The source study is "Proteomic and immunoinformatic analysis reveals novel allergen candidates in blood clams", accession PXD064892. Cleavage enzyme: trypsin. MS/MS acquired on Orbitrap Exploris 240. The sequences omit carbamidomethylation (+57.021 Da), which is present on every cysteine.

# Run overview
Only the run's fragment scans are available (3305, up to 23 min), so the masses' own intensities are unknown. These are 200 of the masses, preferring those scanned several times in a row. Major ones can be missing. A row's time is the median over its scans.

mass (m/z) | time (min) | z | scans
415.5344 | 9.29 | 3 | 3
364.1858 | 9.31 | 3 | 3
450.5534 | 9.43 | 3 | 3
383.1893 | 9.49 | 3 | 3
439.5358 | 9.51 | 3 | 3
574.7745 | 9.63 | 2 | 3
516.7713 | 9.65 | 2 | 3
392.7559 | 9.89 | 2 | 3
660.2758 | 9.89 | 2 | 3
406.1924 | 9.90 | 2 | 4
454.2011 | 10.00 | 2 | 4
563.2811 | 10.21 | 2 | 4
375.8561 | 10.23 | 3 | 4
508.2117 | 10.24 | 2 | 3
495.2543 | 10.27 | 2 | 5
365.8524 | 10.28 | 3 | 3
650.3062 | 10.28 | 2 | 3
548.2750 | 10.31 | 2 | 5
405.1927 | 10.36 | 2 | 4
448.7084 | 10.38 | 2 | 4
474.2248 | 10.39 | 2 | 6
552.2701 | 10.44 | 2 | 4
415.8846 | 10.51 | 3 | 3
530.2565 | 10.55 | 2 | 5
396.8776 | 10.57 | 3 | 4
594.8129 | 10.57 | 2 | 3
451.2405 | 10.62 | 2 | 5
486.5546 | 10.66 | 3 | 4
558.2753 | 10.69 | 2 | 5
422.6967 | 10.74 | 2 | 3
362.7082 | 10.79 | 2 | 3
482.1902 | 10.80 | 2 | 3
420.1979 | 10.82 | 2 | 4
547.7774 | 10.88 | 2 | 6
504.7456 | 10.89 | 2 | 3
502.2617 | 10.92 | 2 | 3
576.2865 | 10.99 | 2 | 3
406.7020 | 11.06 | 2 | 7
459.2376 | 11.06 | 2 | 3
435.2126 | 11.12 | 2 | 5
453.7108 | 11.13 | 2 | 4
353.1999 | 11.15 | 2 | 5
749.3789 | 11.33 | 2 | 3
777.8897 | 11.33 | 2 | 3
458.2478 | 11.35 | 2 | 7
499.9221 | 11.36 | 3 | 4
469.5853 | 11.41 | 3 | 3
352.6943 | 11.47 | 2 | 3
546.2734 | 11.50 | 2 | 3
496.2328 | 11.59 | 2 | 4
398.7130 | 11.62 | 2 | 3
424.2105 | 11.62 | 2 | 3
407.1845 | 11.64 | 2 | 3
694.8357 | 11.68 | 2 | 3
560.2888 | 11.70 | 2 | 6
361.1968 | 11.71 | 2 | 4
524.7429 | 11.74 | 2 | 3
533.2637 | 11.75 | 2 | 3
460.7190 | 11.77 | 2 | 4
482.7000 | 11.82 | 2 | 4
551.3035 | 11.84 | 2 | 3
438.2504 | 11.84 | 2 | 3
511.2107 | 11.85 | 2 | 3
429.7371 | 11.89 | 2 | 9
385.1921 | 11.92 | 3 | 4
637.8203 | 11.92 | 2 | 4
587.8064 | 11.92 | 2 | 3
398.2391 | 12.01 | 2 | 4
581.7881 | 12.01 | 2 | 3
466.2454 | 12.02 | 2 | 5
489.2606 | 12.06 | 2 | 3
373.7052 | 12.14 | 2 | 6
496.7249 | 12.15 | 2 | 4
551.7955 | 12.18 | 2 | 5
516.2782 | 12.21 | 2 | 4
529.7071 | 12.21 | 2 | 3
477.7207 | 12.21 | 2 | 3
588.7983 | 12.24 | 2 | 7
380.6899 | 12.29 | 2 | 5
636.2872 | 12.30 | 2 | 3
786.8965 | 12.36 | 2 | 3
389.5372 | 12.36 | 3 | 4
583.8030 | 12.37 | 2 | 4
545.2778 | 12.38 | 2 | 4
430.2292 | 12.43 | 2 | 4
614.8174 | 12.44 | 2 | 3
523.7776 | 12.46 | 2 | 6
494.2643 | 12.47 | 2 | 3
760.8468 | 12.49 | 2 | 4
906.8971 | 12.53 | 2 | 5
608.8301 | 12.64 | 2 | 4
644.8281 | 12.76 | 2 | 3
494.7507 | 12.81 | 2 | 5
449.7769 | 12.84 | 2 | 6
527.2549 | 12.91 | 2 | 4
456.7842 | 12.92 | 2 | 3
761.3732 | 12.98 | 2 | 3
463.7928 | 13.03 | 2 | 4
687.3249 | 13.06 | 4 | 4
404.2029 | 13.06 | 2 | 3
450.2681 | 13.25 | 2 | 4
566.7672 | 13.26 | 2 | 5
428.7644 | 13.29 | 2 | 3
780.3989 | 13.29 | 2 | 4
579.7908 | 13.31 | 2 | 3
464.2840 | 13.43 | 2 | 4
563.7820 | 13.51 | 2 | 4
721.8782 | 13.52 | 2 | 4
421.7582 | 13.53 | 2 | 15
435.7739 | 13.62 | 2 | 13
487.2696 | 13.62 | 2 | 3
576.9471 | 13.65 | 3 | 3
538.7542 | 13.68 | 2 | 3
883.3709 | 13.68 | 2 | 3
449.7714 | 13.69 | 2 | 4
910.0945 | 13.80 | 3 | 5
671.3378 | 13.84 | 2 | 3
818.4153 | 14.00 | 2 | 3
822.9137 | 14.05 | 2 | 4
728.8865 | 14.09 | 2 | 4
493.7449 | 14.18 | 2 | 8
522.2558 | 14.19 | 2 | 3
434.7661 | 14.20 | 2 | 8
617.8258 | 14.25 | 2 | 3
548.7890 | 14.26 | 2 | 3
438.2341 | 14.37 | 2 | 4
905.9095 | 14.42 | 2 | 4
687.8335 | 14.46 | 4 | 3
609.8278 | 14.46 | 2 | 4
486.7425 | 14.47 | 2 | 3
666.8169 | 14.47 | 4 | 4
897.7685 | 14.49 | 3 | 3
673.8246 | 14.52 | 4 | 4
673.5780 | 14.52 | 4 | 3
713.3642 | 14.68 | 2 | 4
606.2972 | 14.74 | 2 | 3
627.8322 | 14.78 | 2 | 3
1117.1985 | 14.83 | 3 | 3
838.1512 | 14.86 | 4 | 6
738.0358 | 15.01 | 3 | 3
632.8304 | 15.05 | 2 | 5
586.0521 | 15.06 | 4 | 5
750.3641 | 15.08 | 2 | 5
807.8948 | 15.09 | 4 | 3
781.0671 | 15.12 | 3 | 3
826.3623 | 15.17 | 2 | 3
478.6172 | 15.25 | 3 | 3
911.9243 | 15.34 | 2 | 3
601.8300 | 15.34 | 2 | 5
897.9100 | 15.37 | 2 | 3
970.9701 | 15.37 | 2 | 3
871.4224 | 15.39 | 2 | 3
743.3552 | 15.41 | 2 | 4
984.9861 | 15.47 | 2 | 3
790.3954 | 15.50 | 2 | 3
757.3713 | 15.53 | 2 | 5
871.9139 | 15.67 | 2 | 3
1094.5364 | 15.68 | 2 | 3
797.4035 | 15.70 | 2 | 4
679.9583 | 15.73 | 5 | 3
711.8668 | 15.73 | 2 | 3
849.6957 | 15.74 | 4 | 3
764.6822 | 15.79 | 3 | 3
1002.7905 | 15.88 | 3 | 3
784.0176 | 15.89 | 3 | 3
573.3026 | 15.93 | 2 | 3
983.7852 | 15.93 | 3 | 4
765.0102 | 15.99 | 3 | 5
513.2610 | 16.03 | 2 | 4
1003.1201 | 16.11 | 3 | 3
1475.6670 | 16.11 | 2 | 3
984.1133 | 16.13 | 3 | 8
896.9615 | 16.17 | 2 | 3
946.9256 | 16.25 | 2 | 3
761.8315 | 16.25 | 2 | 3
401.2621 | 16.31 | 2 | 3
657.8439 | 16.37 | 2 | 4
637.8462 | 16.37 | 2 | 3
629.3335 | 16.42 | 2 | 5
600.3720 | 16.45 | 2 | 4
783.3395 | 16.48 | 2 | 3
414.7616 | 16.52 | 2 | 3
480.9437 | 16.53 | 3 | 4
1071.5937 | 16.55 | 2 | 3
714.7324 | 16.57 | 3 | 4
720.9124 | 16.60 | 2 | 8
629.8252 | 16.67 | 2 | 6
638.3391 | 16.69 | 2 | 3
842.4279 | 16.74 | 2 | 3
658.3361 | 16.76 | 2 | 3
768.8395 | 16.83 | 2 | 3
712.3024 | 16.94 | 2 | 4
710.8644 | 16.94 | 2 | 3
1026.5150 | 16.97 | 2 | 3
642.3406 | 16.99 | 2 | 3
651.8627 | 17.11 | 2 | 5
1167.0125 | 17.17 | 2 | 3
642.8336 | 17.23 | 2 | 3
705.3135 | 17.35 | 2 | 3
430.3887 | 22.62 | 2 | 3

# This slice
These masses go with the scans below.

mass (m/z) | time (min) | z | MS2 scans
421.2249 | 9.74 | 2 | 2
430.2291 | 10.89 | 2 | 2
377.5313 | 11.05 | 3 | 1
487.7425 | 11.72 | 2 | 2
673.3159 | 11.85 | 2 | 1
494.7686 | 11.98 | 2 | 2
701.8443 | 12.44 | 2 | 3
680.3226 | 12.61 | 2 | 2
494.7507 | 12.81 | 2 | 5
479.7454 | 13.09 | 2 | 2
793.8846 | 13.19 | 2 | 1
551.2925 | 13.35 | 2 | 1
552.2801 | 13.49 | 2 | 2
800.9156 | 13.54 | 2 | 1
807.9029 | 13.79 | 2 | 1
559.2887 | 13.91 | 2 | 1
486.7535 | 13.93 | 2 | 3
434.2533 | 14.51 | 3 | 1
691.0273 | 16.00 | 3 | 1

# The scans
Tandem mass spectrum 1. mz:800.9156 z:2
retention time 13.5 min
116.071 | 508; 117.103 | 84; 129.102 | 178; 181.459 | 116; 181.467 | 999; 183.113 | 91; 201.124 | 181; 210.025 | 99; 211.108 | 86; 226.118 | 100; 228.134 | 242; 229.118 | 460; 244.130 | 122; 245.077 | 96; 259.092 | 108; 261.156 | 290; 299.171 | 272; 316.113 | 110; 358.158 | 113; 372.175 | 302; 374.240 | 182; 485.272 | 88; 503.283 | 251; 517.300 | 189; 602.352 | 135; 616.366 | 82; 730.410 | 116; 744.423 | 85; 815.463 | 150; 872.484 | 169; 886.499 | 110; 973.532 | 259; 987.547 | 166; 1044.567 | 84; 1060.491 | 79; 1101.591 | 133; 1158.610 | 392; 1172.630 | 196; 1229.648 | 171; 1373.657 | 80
Fragment assignments: 261.156 (y2 +NK), 374.240 (y3 +L), 503.283 (y4 +E), 602.352 (y5 +V), 730.410 (y6 +Q), 872.484 (y8 +AA), 973.532 (y9 +T), 1044.567 (y10 +A), 1101.591 (y11 +G), 1158.610 (y12 +G), 1229.648 (y13 +A), 229.118 (b2 +LD), 372.175 (b3 +E[Methyl]), 129.102 (y1-18), 244.130 (y2-17), 485.272 (y4-18), 211.108 (b2-18), 201.124 (a2), 228.134 (internal QV), 259.092 (internal DE[Methyl]), 299.171 (internal AQV)
Ranked matches: {"LDE[Methyl]AGGATAAQVELNK": "high"}

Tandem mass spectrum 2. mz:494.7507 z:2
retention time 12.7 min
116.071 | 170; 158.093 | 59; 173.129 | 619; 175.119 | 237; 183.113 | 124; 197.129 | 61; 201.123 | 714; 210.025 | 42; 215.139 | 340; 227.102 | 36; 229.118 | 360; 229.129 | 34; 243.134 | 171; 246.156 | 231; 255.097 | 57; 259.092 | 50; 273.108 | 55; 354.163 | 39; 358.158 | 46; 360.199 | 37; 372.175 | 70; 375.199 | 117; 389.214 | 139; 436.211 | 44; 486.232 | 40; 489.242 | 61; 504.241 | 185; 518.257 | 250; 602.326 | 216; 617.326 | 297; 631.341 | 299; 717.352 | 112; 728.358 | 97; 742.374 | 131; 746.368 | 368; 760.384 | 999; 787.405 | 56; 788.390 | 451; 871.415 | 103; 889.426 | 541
Fragment assignments: 175.119 (y1 +R), 375.199 (y3 +GE[Methyl]), 617.326 (y5 +EL), 746.368 (y6 +E), 243.134 (b2 +EL), 372.175 (b3 +E), 158.093 (y1-17), 728.358 (y6-18), 354.163 (b3-18), 215.139 (a2)
Ranked matches: {"ELEELGE[Methyl]R": "moderate", "ELELEGE[Methyl]R": "very low"}
The peaks leave doubt about the order of one residue pair.

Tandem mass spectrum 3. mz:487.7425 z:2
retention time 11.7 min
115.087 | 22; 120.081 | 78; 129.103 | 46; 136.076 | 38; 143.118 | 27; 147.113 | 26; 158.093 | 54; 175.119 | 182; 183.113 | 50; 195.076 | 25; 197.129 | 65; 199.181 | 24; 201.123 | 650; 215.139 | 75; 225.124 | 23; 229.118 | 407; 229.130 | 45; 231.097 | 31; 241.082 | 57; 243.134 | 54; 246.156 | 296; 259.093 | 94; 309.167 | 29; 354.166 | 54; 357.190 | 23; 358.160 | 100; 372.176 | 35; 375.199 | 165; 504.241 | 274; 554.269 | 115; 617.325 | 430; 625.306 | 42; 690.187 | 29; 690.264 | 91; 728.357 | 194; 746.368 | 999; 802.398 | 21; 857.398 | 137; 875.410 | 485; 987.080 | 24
Fragment assignments: 175.119 (y1 +R), 246.156 (y2 +A), 375.199 (y3 +E), 504.241 (y4 +E), 617.325 (y5 +L), 309.167 (y5^2+), 746.368 (y6 +E), 875.410 (y7 +E), 229.118 (b2 +[Dimethyl]-AE), 358.160 (b3 +E), 158.093 (y1-17), 229.130 (y2-17), 357.190 (y3-18), 728.357 (y6-18), 857.398 (y7-18), 201.123 (a2), 215.139 (internal EL-28), 225.124 (internal EL-18), 231.097 (internal EE-28), 241.082 (internal EE-18), 243.134 (internal EL), 259.093 (internal EE), 354.166 (internal EEL-18), 372.176 (internal EEL)
Ranked matches: {"[Dimethyl]-AEELEEAR": "high"}

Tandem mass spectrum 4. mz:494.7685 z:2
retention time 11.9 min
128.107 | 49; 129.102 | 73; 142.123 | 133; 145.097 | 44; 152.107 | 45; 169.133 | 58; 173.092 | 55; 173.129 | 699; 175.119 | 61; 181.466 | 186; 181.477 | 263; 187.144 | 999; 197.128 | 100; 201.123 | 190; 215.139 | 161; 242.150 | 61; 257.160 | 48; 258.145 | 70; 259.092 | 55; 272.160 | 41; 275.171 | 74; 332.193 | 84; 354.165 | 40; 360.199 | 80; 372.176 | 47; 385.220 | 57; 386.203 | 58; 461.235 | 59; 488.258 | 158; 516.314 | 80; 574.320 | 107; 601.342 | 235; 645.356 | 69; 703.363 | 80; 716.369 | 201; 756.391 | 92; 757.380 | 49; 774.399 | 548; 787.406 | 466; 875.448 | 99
Fragment assignments: 332.193 (y3 +NAK), 461.235 (y4 +E), 574.320 (y5 +I), 703.363 (y6 +E), 774.399 (y7 +A), 875.448 (y8 +T), 215.139 (b2 +LT), 129.102 (y1-18), 201.123 (y2-17), 756.391 (y7-18), 757.380 (y7-17), 197.128 (b2-18), 187.144 (a2), 145.097 (internal TA-28), 173.092 (internal TA), 354.165 (internal EIE-18), 372.176 (internal EIE)
Ranked matches: {"LTAEIENAK": "high", "TIEELQQK": "very low"}
Different peptides fit this precursor.

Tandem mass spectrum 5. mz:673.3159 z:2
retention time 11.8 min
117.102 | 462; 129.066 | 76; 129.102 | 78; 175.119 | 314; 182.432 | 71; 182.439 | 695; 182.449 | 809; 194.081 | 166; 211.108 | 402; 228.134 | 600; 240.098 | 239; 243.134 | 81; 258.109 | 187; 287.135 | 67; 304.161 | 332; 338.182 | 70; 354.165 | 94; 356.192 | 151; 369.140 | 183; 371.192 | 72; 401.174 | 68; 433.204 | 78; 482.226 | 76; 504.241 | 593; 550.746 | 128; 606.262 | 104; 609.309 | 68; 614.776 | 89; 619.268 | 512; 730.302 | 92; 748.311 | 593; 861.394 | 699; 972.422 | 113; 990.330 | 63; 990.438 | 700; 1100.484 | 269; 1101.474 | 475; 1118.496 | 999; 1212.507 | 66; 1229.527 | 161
Fragment assignments: 175.119 (y1 +R), 304.161 (y2 +E), 433.204 (y3 +E), 504.241 (y4 +A), 619.268 (y5 +D), 748.311 (y6 +E), 861.394 (y7 +L), 990.438 (y8 +E), 1118.496 (y9 +Q), 228.134 (b2 +VQ), 356.192 (b3 +Q), 287.135 (y2-17), 730.302 (y6-18), 972.422 (y8-18), 1100.484 (y9-18), 1101.474 (y9-17), 550.746 (y9-18^2+), 1229.527 (y10-17), 614.776 (y10-18^2+), 211.108 (b2-17), 338.182 (b3-18), 240.098 (internal QE-18), 243.134 (internal EL), 258.109 (internal QE), 371.192 (internal QEL)
Ranked matches: {"VQQELEDAEER": "very high"}

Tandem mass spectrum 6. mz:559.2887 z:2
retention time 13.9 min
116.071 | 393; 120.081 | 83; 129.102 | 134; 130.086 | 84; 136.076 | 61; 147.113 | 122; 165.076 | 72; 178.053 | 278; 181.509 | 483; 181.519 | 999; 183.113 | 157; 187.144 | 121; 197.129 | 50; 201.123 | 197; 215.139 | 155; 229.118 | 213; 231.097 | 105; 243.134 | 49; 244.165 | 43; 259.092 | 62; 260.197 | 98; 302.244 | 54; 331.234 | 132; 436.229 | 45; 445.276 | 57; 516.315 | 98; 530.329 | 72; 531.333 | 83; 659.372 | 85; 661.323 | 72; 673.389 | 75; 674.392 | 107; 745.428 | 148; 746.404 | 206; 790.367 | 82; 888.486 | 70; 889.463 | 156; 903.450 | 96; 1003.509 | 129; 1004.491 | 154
Fragment assignments: 147.113 (y1 +K), 260.197 (y2 +L), 331.234 (y3 +A), 445.276 (y4 +N), 746.404 (y7 +AE[Methyl]S), 889.463 (y8 +E[Methyl]), 1004.491 (y9 +D), 229.118 (b2 +LD), 129.102 (y1-18), 130.086 (y1-17), 436.229 (y8-18^2+), 201.123 (a2)
Ranked matches: {"LDE[Methyl]AE[Methyl]SNALK": "high"}

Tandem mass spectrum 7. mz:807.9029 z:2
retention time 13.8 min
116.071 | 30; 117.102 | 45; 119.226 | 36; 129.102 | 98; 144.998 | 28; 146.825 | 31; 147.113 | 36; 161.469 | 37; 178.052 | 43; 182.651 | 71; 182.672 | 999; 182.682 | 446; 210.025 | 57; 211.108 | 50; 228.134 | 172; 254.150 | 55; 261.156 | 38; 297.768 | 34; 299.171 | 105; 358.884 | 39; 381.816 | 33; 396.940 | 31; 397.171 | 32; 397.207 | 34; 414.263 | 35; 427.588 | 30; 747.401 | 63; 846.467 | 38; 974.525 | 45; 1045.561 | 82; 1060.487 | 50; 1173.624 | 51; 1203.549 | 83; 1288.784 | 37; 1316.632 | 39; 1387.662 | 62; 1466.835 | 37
Fragment assignments: 147.113 (y1 +K), 261.156 (y2 +N), 1060.487 (y9), 1203.549 (y10 +E[Methyl]), 1316.632 (y11 +L), 1387.662 (y12 +A), 228.134 (b2 +VQ), 299.171 (b3 +A), 129.102 (y1-18), 211.108 (b2-17)
Ranked matches: {"VQALE[Methyl]E[Methyl]ANNDLENK": "very low", "VQALE[Methyl]EANNDLE[Methyl]NK": "very low", "VQALE[Methyl]EANND[Methyl]LENK": "very low"}
Same sequence; the site is what is uncertain.

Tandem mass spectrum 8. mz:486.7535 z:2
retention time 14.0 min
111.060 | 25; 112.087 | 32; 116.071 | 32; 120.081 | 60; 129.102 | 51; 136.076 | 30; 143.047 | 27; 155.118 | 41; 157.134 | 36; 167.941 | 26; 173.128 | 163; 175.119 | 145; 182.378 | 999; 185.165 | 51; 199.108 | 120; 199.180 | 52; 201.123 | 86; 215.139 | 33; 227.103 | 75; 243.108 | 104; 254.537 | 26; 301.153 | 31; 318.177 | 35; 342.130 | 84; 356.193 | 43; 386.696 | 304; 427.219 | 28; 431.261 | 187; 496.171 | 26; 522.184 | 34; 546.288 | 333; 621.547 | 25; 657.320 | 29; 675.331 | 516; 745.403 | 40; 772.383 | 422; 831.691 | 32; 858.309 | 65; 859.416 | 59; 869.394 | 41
Fragment assignments: nothing assigned
Ranked matches: unassigned

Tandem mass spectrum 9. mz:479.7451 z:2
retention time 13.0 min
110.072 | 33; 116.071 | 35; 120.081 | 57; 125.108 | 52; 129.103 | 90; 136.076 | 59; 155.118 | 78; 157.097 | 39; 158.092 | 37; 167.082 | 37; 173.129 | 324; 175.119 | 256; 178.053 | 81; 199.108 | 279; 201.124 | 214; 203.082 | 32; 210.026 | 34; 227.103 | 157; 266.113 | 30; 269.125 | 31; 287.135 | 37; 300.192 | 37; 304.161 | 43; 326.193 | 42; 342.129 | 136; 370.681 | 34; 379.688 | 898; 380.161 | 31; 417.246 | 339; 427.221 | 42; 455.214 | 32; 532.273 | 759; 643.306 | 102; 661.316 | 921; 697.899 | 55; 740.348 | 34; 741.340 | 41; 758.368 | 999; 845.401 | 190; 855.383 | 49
Fragment assignments: nothing assigned
Ranked matches: none found

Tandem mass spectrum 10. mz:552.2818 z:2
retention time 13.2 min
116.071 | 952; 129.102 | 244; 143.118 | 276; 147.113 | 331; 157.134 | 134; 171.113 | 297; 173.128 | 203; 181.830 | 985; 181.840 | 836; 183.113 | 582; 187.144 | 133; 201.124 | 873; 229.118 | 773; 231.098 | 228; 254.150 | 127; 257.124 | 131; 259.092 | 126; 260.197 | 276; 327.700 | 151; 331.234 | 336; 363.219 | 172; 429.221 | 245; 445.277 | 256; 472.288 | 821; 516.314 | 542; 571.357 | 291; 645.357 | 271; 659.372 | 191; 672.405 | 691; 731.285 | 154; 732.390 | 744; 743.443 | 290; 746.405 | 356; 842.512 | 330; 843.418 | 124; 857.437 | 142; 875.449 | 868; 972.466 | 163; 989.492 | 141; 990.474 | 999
Fragment assignments: 147.113 (y1 +K), 260.197 (y2 +L), 331.234 (y3 +A), 445.277 (y4 +N), 746.405 (y7 +AE[Methyl]S), 875.449 (y8 +E), 990.474 (y9 +D), 229.118 (b2 +LD), 129.102 (y1-18), 857.437 (y8-18), 429.221 (y8-18^2+), 972.466 (y9-18), 201.124 (a2)
Ranked matches: {"LDEAE[Methyl]SNALK": "low", "LDE[Methyl]AESNALK": "low"}
Same sequence; the site is what is uncertain.

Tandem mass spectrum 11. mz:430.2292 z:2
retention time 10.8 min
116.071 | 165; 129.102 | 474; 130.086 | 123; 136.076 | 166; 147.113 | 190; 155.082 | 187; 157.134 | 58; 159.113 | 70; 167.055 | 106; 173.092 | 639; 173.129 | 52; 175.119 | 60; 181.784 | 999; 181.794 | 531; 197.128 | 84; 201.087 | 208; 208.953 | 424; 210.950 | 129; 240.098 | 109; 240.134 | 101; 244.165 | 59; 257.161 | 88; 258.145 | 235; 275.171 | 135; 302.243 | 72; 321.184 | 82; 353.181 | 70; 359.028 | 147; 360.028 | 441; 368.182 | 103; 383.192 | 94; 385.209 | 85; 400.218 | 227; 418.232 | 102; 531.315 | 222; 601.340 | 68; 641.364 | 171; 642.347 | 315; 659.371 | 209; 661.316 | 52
Fragment assignments: 147.113 (y1 +K), 275.171 (y2 +Q), 418.232 (y3 +E[Methyl]), 531.315 (y4 +L), 659.371 (y5 +Q), 201.087 (b2 +AE), 129.102 (y1-18), 130.086 (y1-17), 257.161 (y2-18), 258.145 (y2-17), 400.218 (y3-18), 641.364 (y5-18), 642.347 (y5-17), 321.184 (y5-18^2+), 173.092 (a2), 385.209 (internal QLE[Methyl])
Ranked matches: {"AEQLE[Methyl]QK": "high"}

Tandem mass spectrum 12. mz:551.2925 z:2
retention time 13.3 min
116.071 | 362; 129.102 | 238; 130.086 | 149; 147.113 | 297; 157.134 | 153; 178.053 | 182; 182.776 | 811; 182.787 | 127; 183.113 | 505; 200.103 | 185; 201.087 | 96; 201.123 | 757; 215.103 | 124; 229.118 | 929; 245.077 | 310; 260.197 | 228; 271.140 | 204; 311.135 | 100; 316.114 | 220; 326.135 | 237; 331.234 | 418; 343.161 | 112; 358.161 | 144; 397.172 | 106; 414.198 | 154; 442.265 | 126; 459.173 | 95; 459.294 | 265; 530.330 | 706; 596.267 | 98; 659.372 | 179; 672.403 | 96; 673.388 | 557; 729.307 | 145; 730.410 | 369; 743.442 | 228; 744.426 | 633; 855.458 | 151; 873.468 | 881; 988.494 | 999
Fragment assignments: 147.113 (y1 +K), 260.197 (y2 +L), 331.234 (y3 +A), 459.294 (y4 +Q), 530.330 (y5 +A), 673.388 (y6 +E[Methyl]), 744.426 (y7 +A), 873.468 (y8 +E), 988.494 (y9 +D), 229.118 (b2 +LD), 358.161 (b3 +E), 129.102 (y1-18), 130.086 (y1-17), 442.265 (y4-17), 855.458 (y8-18), 201.123 (a2), 200.103 (internal AQ), 201.087 (internal EA), 215.103 (internal AE[Methyl]), 245.077 (internal DE), 271.140 (internal AQA), 316.114 (internal DEA), 343.161 (internal E[Methyl]AQ), 414.198 (internal AE[Methyl]AQ), 459.173 (internal DEAE[Methyl])
Ranked matches: {"LDEAE[Methyl]AQALK": "high"}

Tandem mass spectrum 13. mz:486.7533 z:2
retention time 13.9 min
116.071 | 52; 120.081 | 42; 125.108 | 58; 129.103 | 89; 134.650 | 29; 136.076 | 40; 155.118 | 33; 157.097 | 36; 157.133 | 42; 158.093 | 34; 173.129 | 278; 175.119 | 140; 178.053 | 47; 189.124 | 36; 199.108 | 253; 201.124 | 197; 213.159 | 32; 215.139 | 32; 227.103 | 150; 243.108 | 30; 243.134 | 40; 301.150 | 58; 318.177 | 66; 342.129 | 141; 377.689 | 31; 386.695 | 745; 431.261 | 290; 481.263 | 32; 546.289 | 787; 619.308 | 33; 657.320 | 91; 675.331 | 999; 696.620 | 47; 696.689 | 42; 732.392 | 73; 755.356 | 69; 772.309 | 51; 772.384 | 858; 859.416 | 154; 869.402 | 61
Fragment assignments: nothing assigned
Ranked matches: no peptide assigned

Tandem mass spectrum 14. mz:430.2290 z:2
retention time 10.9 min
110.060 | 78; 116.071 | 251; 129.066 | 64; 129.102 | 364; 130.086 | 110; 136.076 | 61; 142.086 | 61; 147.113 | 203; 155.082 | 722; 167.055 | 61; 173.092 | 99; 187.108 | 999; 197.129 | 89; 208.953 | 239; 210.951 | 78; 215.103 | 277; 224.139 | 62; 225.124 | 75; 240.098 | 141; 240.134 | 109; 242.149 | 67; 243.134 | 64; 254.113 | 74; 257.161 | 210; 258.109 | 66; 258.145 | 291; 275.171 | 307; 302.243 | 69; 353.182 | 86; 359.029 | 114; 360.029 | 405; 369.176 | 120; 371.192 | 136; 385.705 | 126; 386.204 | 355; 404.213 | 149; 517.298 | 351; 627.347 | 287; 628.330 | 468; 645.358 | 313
Fragment assignments: 147.113 (y1 +K), 275.171 (y2 +Q), 404.213 (y3 +E), 517.298 (y4 +L), 645.358 (y5 +Q), 215.103 (b2 +AE[Methyl]), 129.102 (y1-18), 130.086 (y1-17), 257.161 (y2-18), 258.145 (y2-17), 386.204 (y3-18), 627.347 (y5-18), 628.330 (y5-17), 385.705 (y6-18^2+), 187.108 (a2), 225.124 (internal LE-18), 240.098 (internal EQ-18), 242.149 (internal QL), 243.134 (internal LE), 258.109 (internal EQ), 353.182 (internal QLE-18), 371.192 (internal QLE)
Ranked matches: {"AE[Methyl]QLEQK": "high"}

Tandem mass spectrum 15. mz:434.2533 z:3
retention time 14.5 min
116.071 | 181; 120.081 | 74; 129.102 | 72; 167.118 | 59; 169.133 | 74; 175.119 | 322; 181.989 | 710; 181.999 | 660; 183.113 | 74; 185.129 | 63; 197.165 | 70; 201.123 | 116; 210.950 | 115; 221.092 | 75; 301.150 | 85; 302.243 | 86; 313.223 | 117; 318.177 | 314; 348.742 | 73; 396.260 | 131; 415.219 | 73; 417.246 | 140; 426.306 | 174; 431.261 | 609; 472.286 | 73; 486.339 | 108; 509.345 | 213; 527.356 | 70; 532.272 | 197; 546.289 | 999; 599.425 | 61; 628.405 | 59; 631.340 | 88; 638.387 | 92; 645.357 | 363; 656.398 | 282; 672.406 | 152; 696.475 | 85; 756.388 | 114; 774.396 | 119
Fragment assignments: 175.119 (y1 +R), 318.177 (y2 +E[Methyl]), 431.261 (y3 +L), 546.289 (y4 +D), 645.357 (y5 +V), 774.396 (y6 +E), 313.223 (b3 +KLA), 426.306 (b4 +I), 527.356 (b5 +T), 656.398 (b6 +E), 301.150 (y2-17), 756.388 (y6-18), 509.345 (b5-18), 638.387 (b6-18), 628.405 (a6), 185.129 (internal LA), 415.219 (internal AITE)
Ranked matches: {"KLAITEVDLE[Methyl]R": "high"}

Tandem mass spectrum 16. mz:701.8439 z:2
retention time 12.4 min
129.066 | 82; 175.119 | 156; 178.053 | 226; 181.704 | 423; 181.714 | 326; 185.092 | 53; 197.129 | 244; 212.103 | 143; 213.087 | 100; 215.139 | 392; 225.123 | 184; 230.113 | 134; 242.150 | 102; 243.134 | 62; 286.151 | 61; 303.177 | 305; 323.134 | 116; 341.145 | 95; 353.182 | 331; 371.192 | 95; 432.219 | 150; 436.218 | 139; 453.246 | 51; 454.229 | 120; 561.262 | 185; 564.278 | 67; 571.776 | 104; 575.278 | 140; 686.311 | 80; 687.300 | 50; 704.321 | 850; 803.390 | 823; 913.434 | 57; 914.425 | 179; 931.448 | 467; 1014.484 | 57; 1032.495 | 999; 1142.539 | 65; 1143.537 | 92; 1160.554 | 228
Fragment assignments: 175.119 (y1 +R), 303.177 (y2 +Q), 432.219 (y3 +E), 561.262 (y4 +E), 803.390 (y6 +IE), 931.448 (y7 +Q), 1032.495 (y8 +T), 1160.554 (y9 +Q), 243.134 (b2 +EL), 371.192 (b3 +Q), 286.151 (y2-17), 913.434 (y7-18), 914.425 (y7-17), 1014.484 (y8-18), 1142.539 (y9-18), 1143.537 (y9-17), 571.776 (y9-18^2+), 225.123 (b2-18), 353.182 (b3-18), 454.229 (b4-18), 215.139 (a2), 212.103 (internal QT-18), 230.113 (internal QT), 242.150 (internal LQ)
Ranked matches: {"ELQTQIEEEQR": "very high"}

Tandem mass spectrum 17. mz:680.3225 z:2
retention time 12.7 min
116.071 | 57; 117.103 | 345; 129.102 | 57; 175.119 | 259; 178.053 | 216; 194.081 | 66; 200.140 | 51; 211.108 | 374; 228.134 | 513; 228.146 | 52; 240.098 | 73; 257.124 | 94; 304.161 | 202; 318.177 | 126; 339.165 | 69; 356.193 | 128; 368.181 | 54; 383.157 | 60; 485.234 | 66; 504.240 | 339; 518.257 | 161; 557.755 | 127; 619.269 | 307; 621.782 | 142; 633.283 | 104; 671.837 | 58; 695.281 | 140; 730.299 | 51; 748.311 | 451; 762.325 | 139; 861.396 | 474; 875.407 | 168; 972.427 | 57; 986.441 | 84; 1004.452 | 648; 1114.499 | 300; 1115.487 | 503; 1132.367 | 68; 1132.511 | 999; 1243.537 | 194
Compared with scan 5, this peptide measures about 14.01 Da heavier. The peaks in common include scan 5's b2, b3, y1, y2, y4, y5, y6 and y7. Moved by the same mass: that scan's y8 to 1004.452, y9 to 1132.511.
Fragment assignments: 175.119 (y1 +R), 304.161 (y2 +E), 504.240 (y4 +AE), 619.269 (y5 +D), 748.311 (y6 +E), 861.396 (y7 +L), 1004.452 (y8 +E[Methyl]), 1132.511 (y9 +Q), 228.134 (b2 +VQ), 356.193 (b3 +Q), 730.299 (y6-18), 986.441 (y8-18), 1114.499 (y9-18), 1115.487 (y9-17), 557.755 (y9-18^2+), 1243.537 (y10-17), 621.782 (y10-18^2+), 211.108 (b2-17), 339.165 (b3-17), 200.140 (a2), 257.124 (internal QQ)
Ranked matches: {"VQQE[Methyl]LEDAEER": "low", "VQQELE[Methyl]DAEER": "very low"}
Same sequence; the site is what is uncertain.

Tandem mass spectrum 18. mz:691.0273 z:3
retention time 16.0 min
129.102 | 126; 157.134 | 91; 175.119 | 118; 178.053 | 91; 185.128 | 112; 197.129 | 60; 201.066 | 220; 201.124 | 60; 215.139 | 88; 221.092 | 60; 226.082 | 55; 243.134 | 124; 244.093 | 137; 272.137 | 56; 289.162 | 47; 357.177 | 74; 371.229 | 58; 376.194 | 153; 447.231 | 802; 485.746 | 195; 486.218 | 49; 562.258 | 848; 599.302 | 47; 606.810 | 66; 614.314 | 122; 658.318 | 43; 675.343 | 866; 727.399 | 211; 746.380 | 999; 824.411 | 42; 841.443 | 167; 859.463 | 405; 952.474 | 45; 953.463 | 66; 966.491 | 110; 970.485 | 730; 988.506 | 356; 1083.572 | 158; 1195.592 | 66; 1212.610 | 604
Fragment assignments: nothing assigned
Ranked matches: not identified

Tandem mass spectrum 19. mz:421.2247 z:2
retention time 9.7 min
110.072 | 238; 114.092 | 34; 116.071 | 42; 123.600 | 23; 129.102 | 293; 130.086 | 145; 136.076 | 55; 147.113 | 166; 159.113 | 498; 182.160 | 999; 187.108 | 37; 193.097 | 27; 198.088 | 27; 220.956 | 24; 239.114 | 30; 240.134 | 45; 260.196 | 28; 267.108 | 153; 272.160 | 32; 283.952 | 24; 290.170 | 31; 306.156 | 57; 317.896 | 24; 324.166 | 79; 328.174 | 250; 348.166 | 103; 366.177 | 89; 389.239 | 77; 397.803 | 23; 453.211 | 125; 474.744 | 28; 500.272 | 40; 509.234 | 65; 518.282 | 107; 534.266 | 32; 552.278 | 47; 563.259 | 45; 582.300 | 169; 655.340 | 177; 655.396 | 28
Fragment assignments: 147.113 (y1 +K), 290.170 (y2 +E[Methyl]), 389.239 (y3 +V), 518.282 (y4 +E), 655.340 (y5 +H), 328.174 (y5^2+), 187.108 (b2 +SV), 324.166 (b3 +H), 453.211 (b4 +E), 552.278 (b5 +V), 129.102 (y1-18), 130.086 (y1-17), 272.160 (y2-18), 500.272 (y4-18), 306.156 (b3-18), 534.266 (b5-18), 159.113 (a2), 239.114 (internal HE-28), 267.108 (internal HE), 348.166 (internal VHE-18), 366.177 (internal VHE), 509.234 (internal HEVE[Methyl]), 110.072 (Imm-H)
Ranked matches: {"SVHEVE[Methyl]K": "high"}

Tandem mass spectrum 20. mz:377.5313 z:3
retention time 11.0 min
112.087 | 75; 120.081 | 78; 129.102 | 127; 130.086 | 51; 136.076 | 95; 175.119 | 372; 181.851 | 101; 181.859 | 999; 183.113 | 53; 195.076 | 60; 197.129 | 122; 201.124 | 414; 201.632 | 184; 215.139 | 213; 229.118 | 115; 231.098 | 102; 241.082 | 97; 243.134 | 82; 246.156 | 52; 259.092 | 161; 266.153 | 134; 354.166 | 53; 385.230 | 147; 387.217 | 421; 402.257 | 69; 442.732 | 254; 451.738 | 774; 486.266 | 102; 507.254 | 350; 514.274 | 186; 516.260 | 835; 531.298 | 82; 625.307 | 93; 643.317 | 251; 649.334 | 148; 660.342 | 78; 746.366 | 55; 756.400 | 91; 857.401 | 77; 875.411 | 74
Against scan 3, the neutral mass is about 156.10 Da heavier. Recurring here: scan 3's b2 and y1. Moved by the same mass, divided by the ion's charge: scan 3's y2 to 402.257 (y3 here), y3 to 531.298 (y4 here), y4 to 660.342 (y5 here), y5^2+ to 387.217 (y6^2+ here).
Fragment assignments: 175.119 (y1 +R), 402.257 (y3 +AR), 201.632 (y3^2+), 531.298 (y4 +E), 266.153 (y4^2+), 660.342 (y5 +E), 387.217 (y6^2+ +L), 451.738 (y7^2+ +E), 516.260 (y8^2+ +E), 229.118 (b2 +[Dimethyl]-AE), 385.230 (y3-17), 514.274 (y4-17), 643.317 (y5-17), 756.400 (y6-17), 442.732 (y7-18^2+), 507.254 (y8-18^2+), 201.124 (a2), 215.139 (internal EL-28), 231.098 (internal EE-28), 241.082 (internal EE-18), 243.134 (internal EL), 259.092 (internal EE), 112.087 (Imm-R-17)
Ranked matches: {"[Dimethyl]-AEELEEARR": "high"}

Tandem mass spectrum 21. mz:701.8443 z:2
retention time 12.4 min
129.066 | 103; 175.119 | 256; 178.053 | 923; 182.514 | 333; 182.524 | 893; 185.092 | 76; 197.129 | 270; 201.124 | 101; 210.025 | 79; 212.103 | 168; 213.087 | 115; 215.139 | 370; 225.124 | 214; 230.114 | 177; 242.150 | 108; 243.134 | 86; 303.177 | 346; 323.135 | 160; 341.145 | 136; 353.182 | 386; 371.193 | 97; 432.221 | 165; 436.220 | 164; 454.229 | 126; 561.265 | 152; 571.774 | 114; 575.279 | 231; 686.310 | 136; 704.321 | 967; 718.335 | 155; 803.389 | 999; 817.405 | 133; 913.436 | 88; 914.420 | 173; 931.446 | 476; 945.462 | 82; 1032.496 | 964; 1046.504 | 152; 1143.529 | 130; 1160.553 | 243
The same precursor as scan 16 and at about the same time. Recurring here: that scan's y1, y2, y3, y4, y6, y7, y8 and y9.
Fragment assignments: 175.119 (y1 +R), 303.177 (y2 +Q), 432.221 (y3 +E), 561.265 (y4 +E), 803.389 (y6 +IE), 931.446 (y7 +Q), 1032.496 (y8 +T), 1160.553 (y9 +Q), 243.134 (b2 +EL), 371.193 (b3 +Q), 913.436 (y7-18), 914.420 (y7-17), 1143.529 (y9-17), 571.774 (y9-18^2+), 225.124 (b2-18), 353.182 (b3-18), 454.229 (b4-18), 215.139 (a2), 212.103 (internal QT-18), 230.114 (internal QT), 242.150 (internal LQ)
Ranked matches: {"ELQTQIEEEQR": "very high"}

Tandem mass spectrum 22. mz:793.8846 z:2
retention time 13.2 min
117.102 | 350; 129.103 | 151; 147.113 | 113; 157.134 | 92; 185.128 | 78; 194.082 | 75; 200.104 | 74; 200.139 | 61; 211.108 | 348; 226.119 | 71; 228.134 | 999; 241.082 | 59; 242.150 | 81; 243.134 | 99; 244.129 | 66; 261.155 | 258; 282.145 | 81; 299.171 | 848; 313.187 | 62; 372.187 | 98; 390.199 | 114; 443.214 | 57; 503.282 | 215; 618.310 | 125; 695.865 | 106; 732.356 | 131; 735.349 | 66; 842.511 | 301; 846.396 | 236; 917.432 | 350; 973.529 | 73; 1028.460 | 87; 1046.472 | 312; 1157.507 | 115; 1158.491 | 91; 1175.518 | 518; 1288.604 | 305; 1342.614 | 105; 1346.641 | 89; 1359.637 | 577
Fragment assignments: 147.113 (y1 +K), 261.155 (y2 +N), 390.199 (y3 +E), 503.282 (y4 +L), 618.310 (y5 +D), 732.356 (y6 +N), 846.396 (y7 +N), 917.432 (y8 +A), 1046.472 (y9 +E), 1175.518 (y10 +E), 1288.604 (y11 +L), 1359.637 (y12 +A), 228.134 (b2 +VQ), 299.171 (b3 +A), 129.103 (y1-18), 244.129 (y2-17), 372.187 (y3-18), 1028.460 (y9-18), 1157.507 (y10-18), 1158.491 (y10-17), 1342.614 (y12-17), 735.349 (y13-18^2+), 211.108 (b2-17), 282.145 (b3-17), 200.139 (a2), 157.134 (internal AL-28), 185.128 (internal AL), 200.104 (internal QA), 243.134 (internal LE), 313.187 (internal QAL), 443.214 (internal ALEE)
Ranked matches: {"VQALEEANNDLENK": "very high"}

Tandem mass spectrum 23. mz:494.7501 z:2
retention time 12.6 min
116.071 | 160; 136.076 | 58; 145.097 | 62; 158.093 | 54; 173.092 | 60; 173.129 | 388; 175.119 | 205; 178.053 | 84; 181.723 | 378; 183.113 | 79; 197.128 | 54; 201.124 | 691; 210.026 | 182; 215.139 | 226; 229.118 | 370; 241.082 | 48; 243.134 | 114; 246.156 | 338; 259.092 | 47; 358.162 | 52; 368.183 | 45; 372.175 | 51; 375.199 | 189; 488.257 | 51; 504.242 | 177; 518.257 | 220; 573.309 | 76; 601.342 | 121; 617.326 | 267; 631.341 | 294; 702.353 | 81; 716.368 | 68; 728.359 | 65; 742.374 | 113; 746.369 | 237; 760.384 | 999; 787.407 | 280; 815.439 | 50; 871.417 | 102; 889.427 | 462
Fragment assignments: 175.119 (y1 +R), 375.199 (y3 +GE[Methyl]), 617.326 (y5 +EL), 746.369 (y6 +E), 243.134 (b2 +EL), 372.175 (b3 +E), 158.093 (y1-17), 728.359 (y6-18), 215.139 (a2)
Ranked matches: {"ELEELGE[Methyl]R": "high"}

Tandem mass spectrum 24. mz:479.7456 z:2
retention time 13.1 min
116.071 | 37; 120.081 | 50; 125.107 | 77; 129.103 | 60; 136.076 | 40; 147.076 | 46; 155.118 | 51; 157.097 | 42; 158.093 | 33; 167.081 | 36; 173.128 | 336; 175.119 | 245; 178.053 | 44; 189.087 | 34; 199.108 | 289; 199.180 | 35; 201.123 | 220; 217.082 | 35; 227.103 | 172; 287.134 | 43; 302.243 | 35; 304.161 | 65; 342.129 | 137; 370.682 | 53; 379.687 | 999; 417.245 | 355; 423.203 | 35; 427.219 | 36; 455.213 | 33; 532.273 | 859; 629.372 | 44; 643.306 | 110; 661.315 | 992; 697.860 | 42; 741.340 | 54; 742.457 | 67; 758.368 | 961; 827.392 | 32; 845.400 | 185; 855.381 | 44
Fragment assignments: nothing assigned
Ranked matches: unidentified

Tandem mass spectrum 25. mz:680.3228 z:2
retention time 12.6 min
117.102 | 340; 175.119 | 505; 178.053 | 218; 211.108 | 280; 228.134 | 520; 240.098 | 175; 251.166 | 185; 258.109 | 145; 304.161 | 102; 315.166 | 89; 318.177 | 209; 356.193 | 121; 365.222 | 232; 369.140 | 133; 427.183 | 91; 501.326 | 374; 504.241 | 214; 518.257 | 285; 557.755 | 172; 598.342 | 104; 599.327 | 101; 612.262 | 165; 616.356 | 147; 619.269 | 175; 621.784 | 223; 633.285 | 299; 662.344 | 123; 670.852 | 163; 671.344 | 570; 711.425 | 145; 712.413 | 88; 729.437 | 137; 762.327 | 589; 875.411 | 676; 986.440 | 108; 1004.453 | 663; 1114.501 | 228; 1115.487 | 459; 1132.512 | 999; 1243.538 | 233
Fragment assignments: 175.119 (y1 +R), 304.161 (y2 +E), 504.241 (y4 +AE), 619.269 (y5 +D), 762.327 (y6 +E[Methyl]), 875.411 (y7 +L), 1004.453 (y8 +E), 1132.512 (y9 +Q), 228.134 (b2 +VQ), 356.193 (b3 +Q), 986.440 (y8-18), 1114.501 (y9-18), 1115.487 (y9-17), 557.755 (y9-18^2+), 1243.538 (y10-17), 621.784 (y10-18^2+), 211.108 (b2-17), 240.098 (internal QE-18), 258.109 (internal QE)
Ranked matches: {"VQQELE[Methyl]DAEER": "very low", "VQQELEDAE[Methyl]ER": "very low", "VQQELEDAEE[Methyl]R": "very low", "VQQELED[Methyl]AEER": "very low"}
Same sequence; the site is what is uncertain.

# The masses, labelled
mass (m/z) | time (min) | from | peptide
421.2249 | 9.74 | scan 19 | SVHEVE[Methyl]K
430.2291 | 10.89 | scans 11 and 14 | AEQLE[Methyl]QK
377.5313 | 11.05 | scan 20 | [Dimethyl]-AEELEEARR
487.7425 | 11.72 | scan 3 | [Dimethyl]-AEELEEAR
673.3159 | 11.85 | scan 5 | VQQELEDAEER
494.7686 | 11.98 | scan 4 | LTAEIENAK
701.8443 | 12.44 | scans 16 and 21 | ELQTQIEEEQR
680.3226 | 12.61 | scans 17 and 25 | VQQE[Methyl]LEDAEER (uncertain)
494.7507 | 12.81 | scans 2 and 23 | ELEELGE[Methyl]R
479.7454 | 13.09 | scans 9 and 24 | unlabelled
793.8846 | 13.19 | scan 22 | VQALEEANNDLENK
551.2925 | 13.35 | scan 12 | LDEAE[Methyl]AQALK
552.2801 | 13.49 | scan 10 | LDEAE[Methyl]SNALK (site uncertain)
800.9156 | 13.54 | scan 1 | LDE[Methyl]AGGATAAQVELNK
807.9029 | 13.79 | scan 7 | VQALE[Methyl]E[Methyl]ANNDLENK (only a guess)
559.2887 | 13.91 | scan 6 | LDE[Methyl]AE[Methyl]SNALK
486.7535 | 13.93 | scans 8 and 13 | unlabelled
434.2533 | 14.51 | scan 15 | KLAITEVDLE[Methyl]R
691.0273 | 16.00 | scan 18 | unlabelled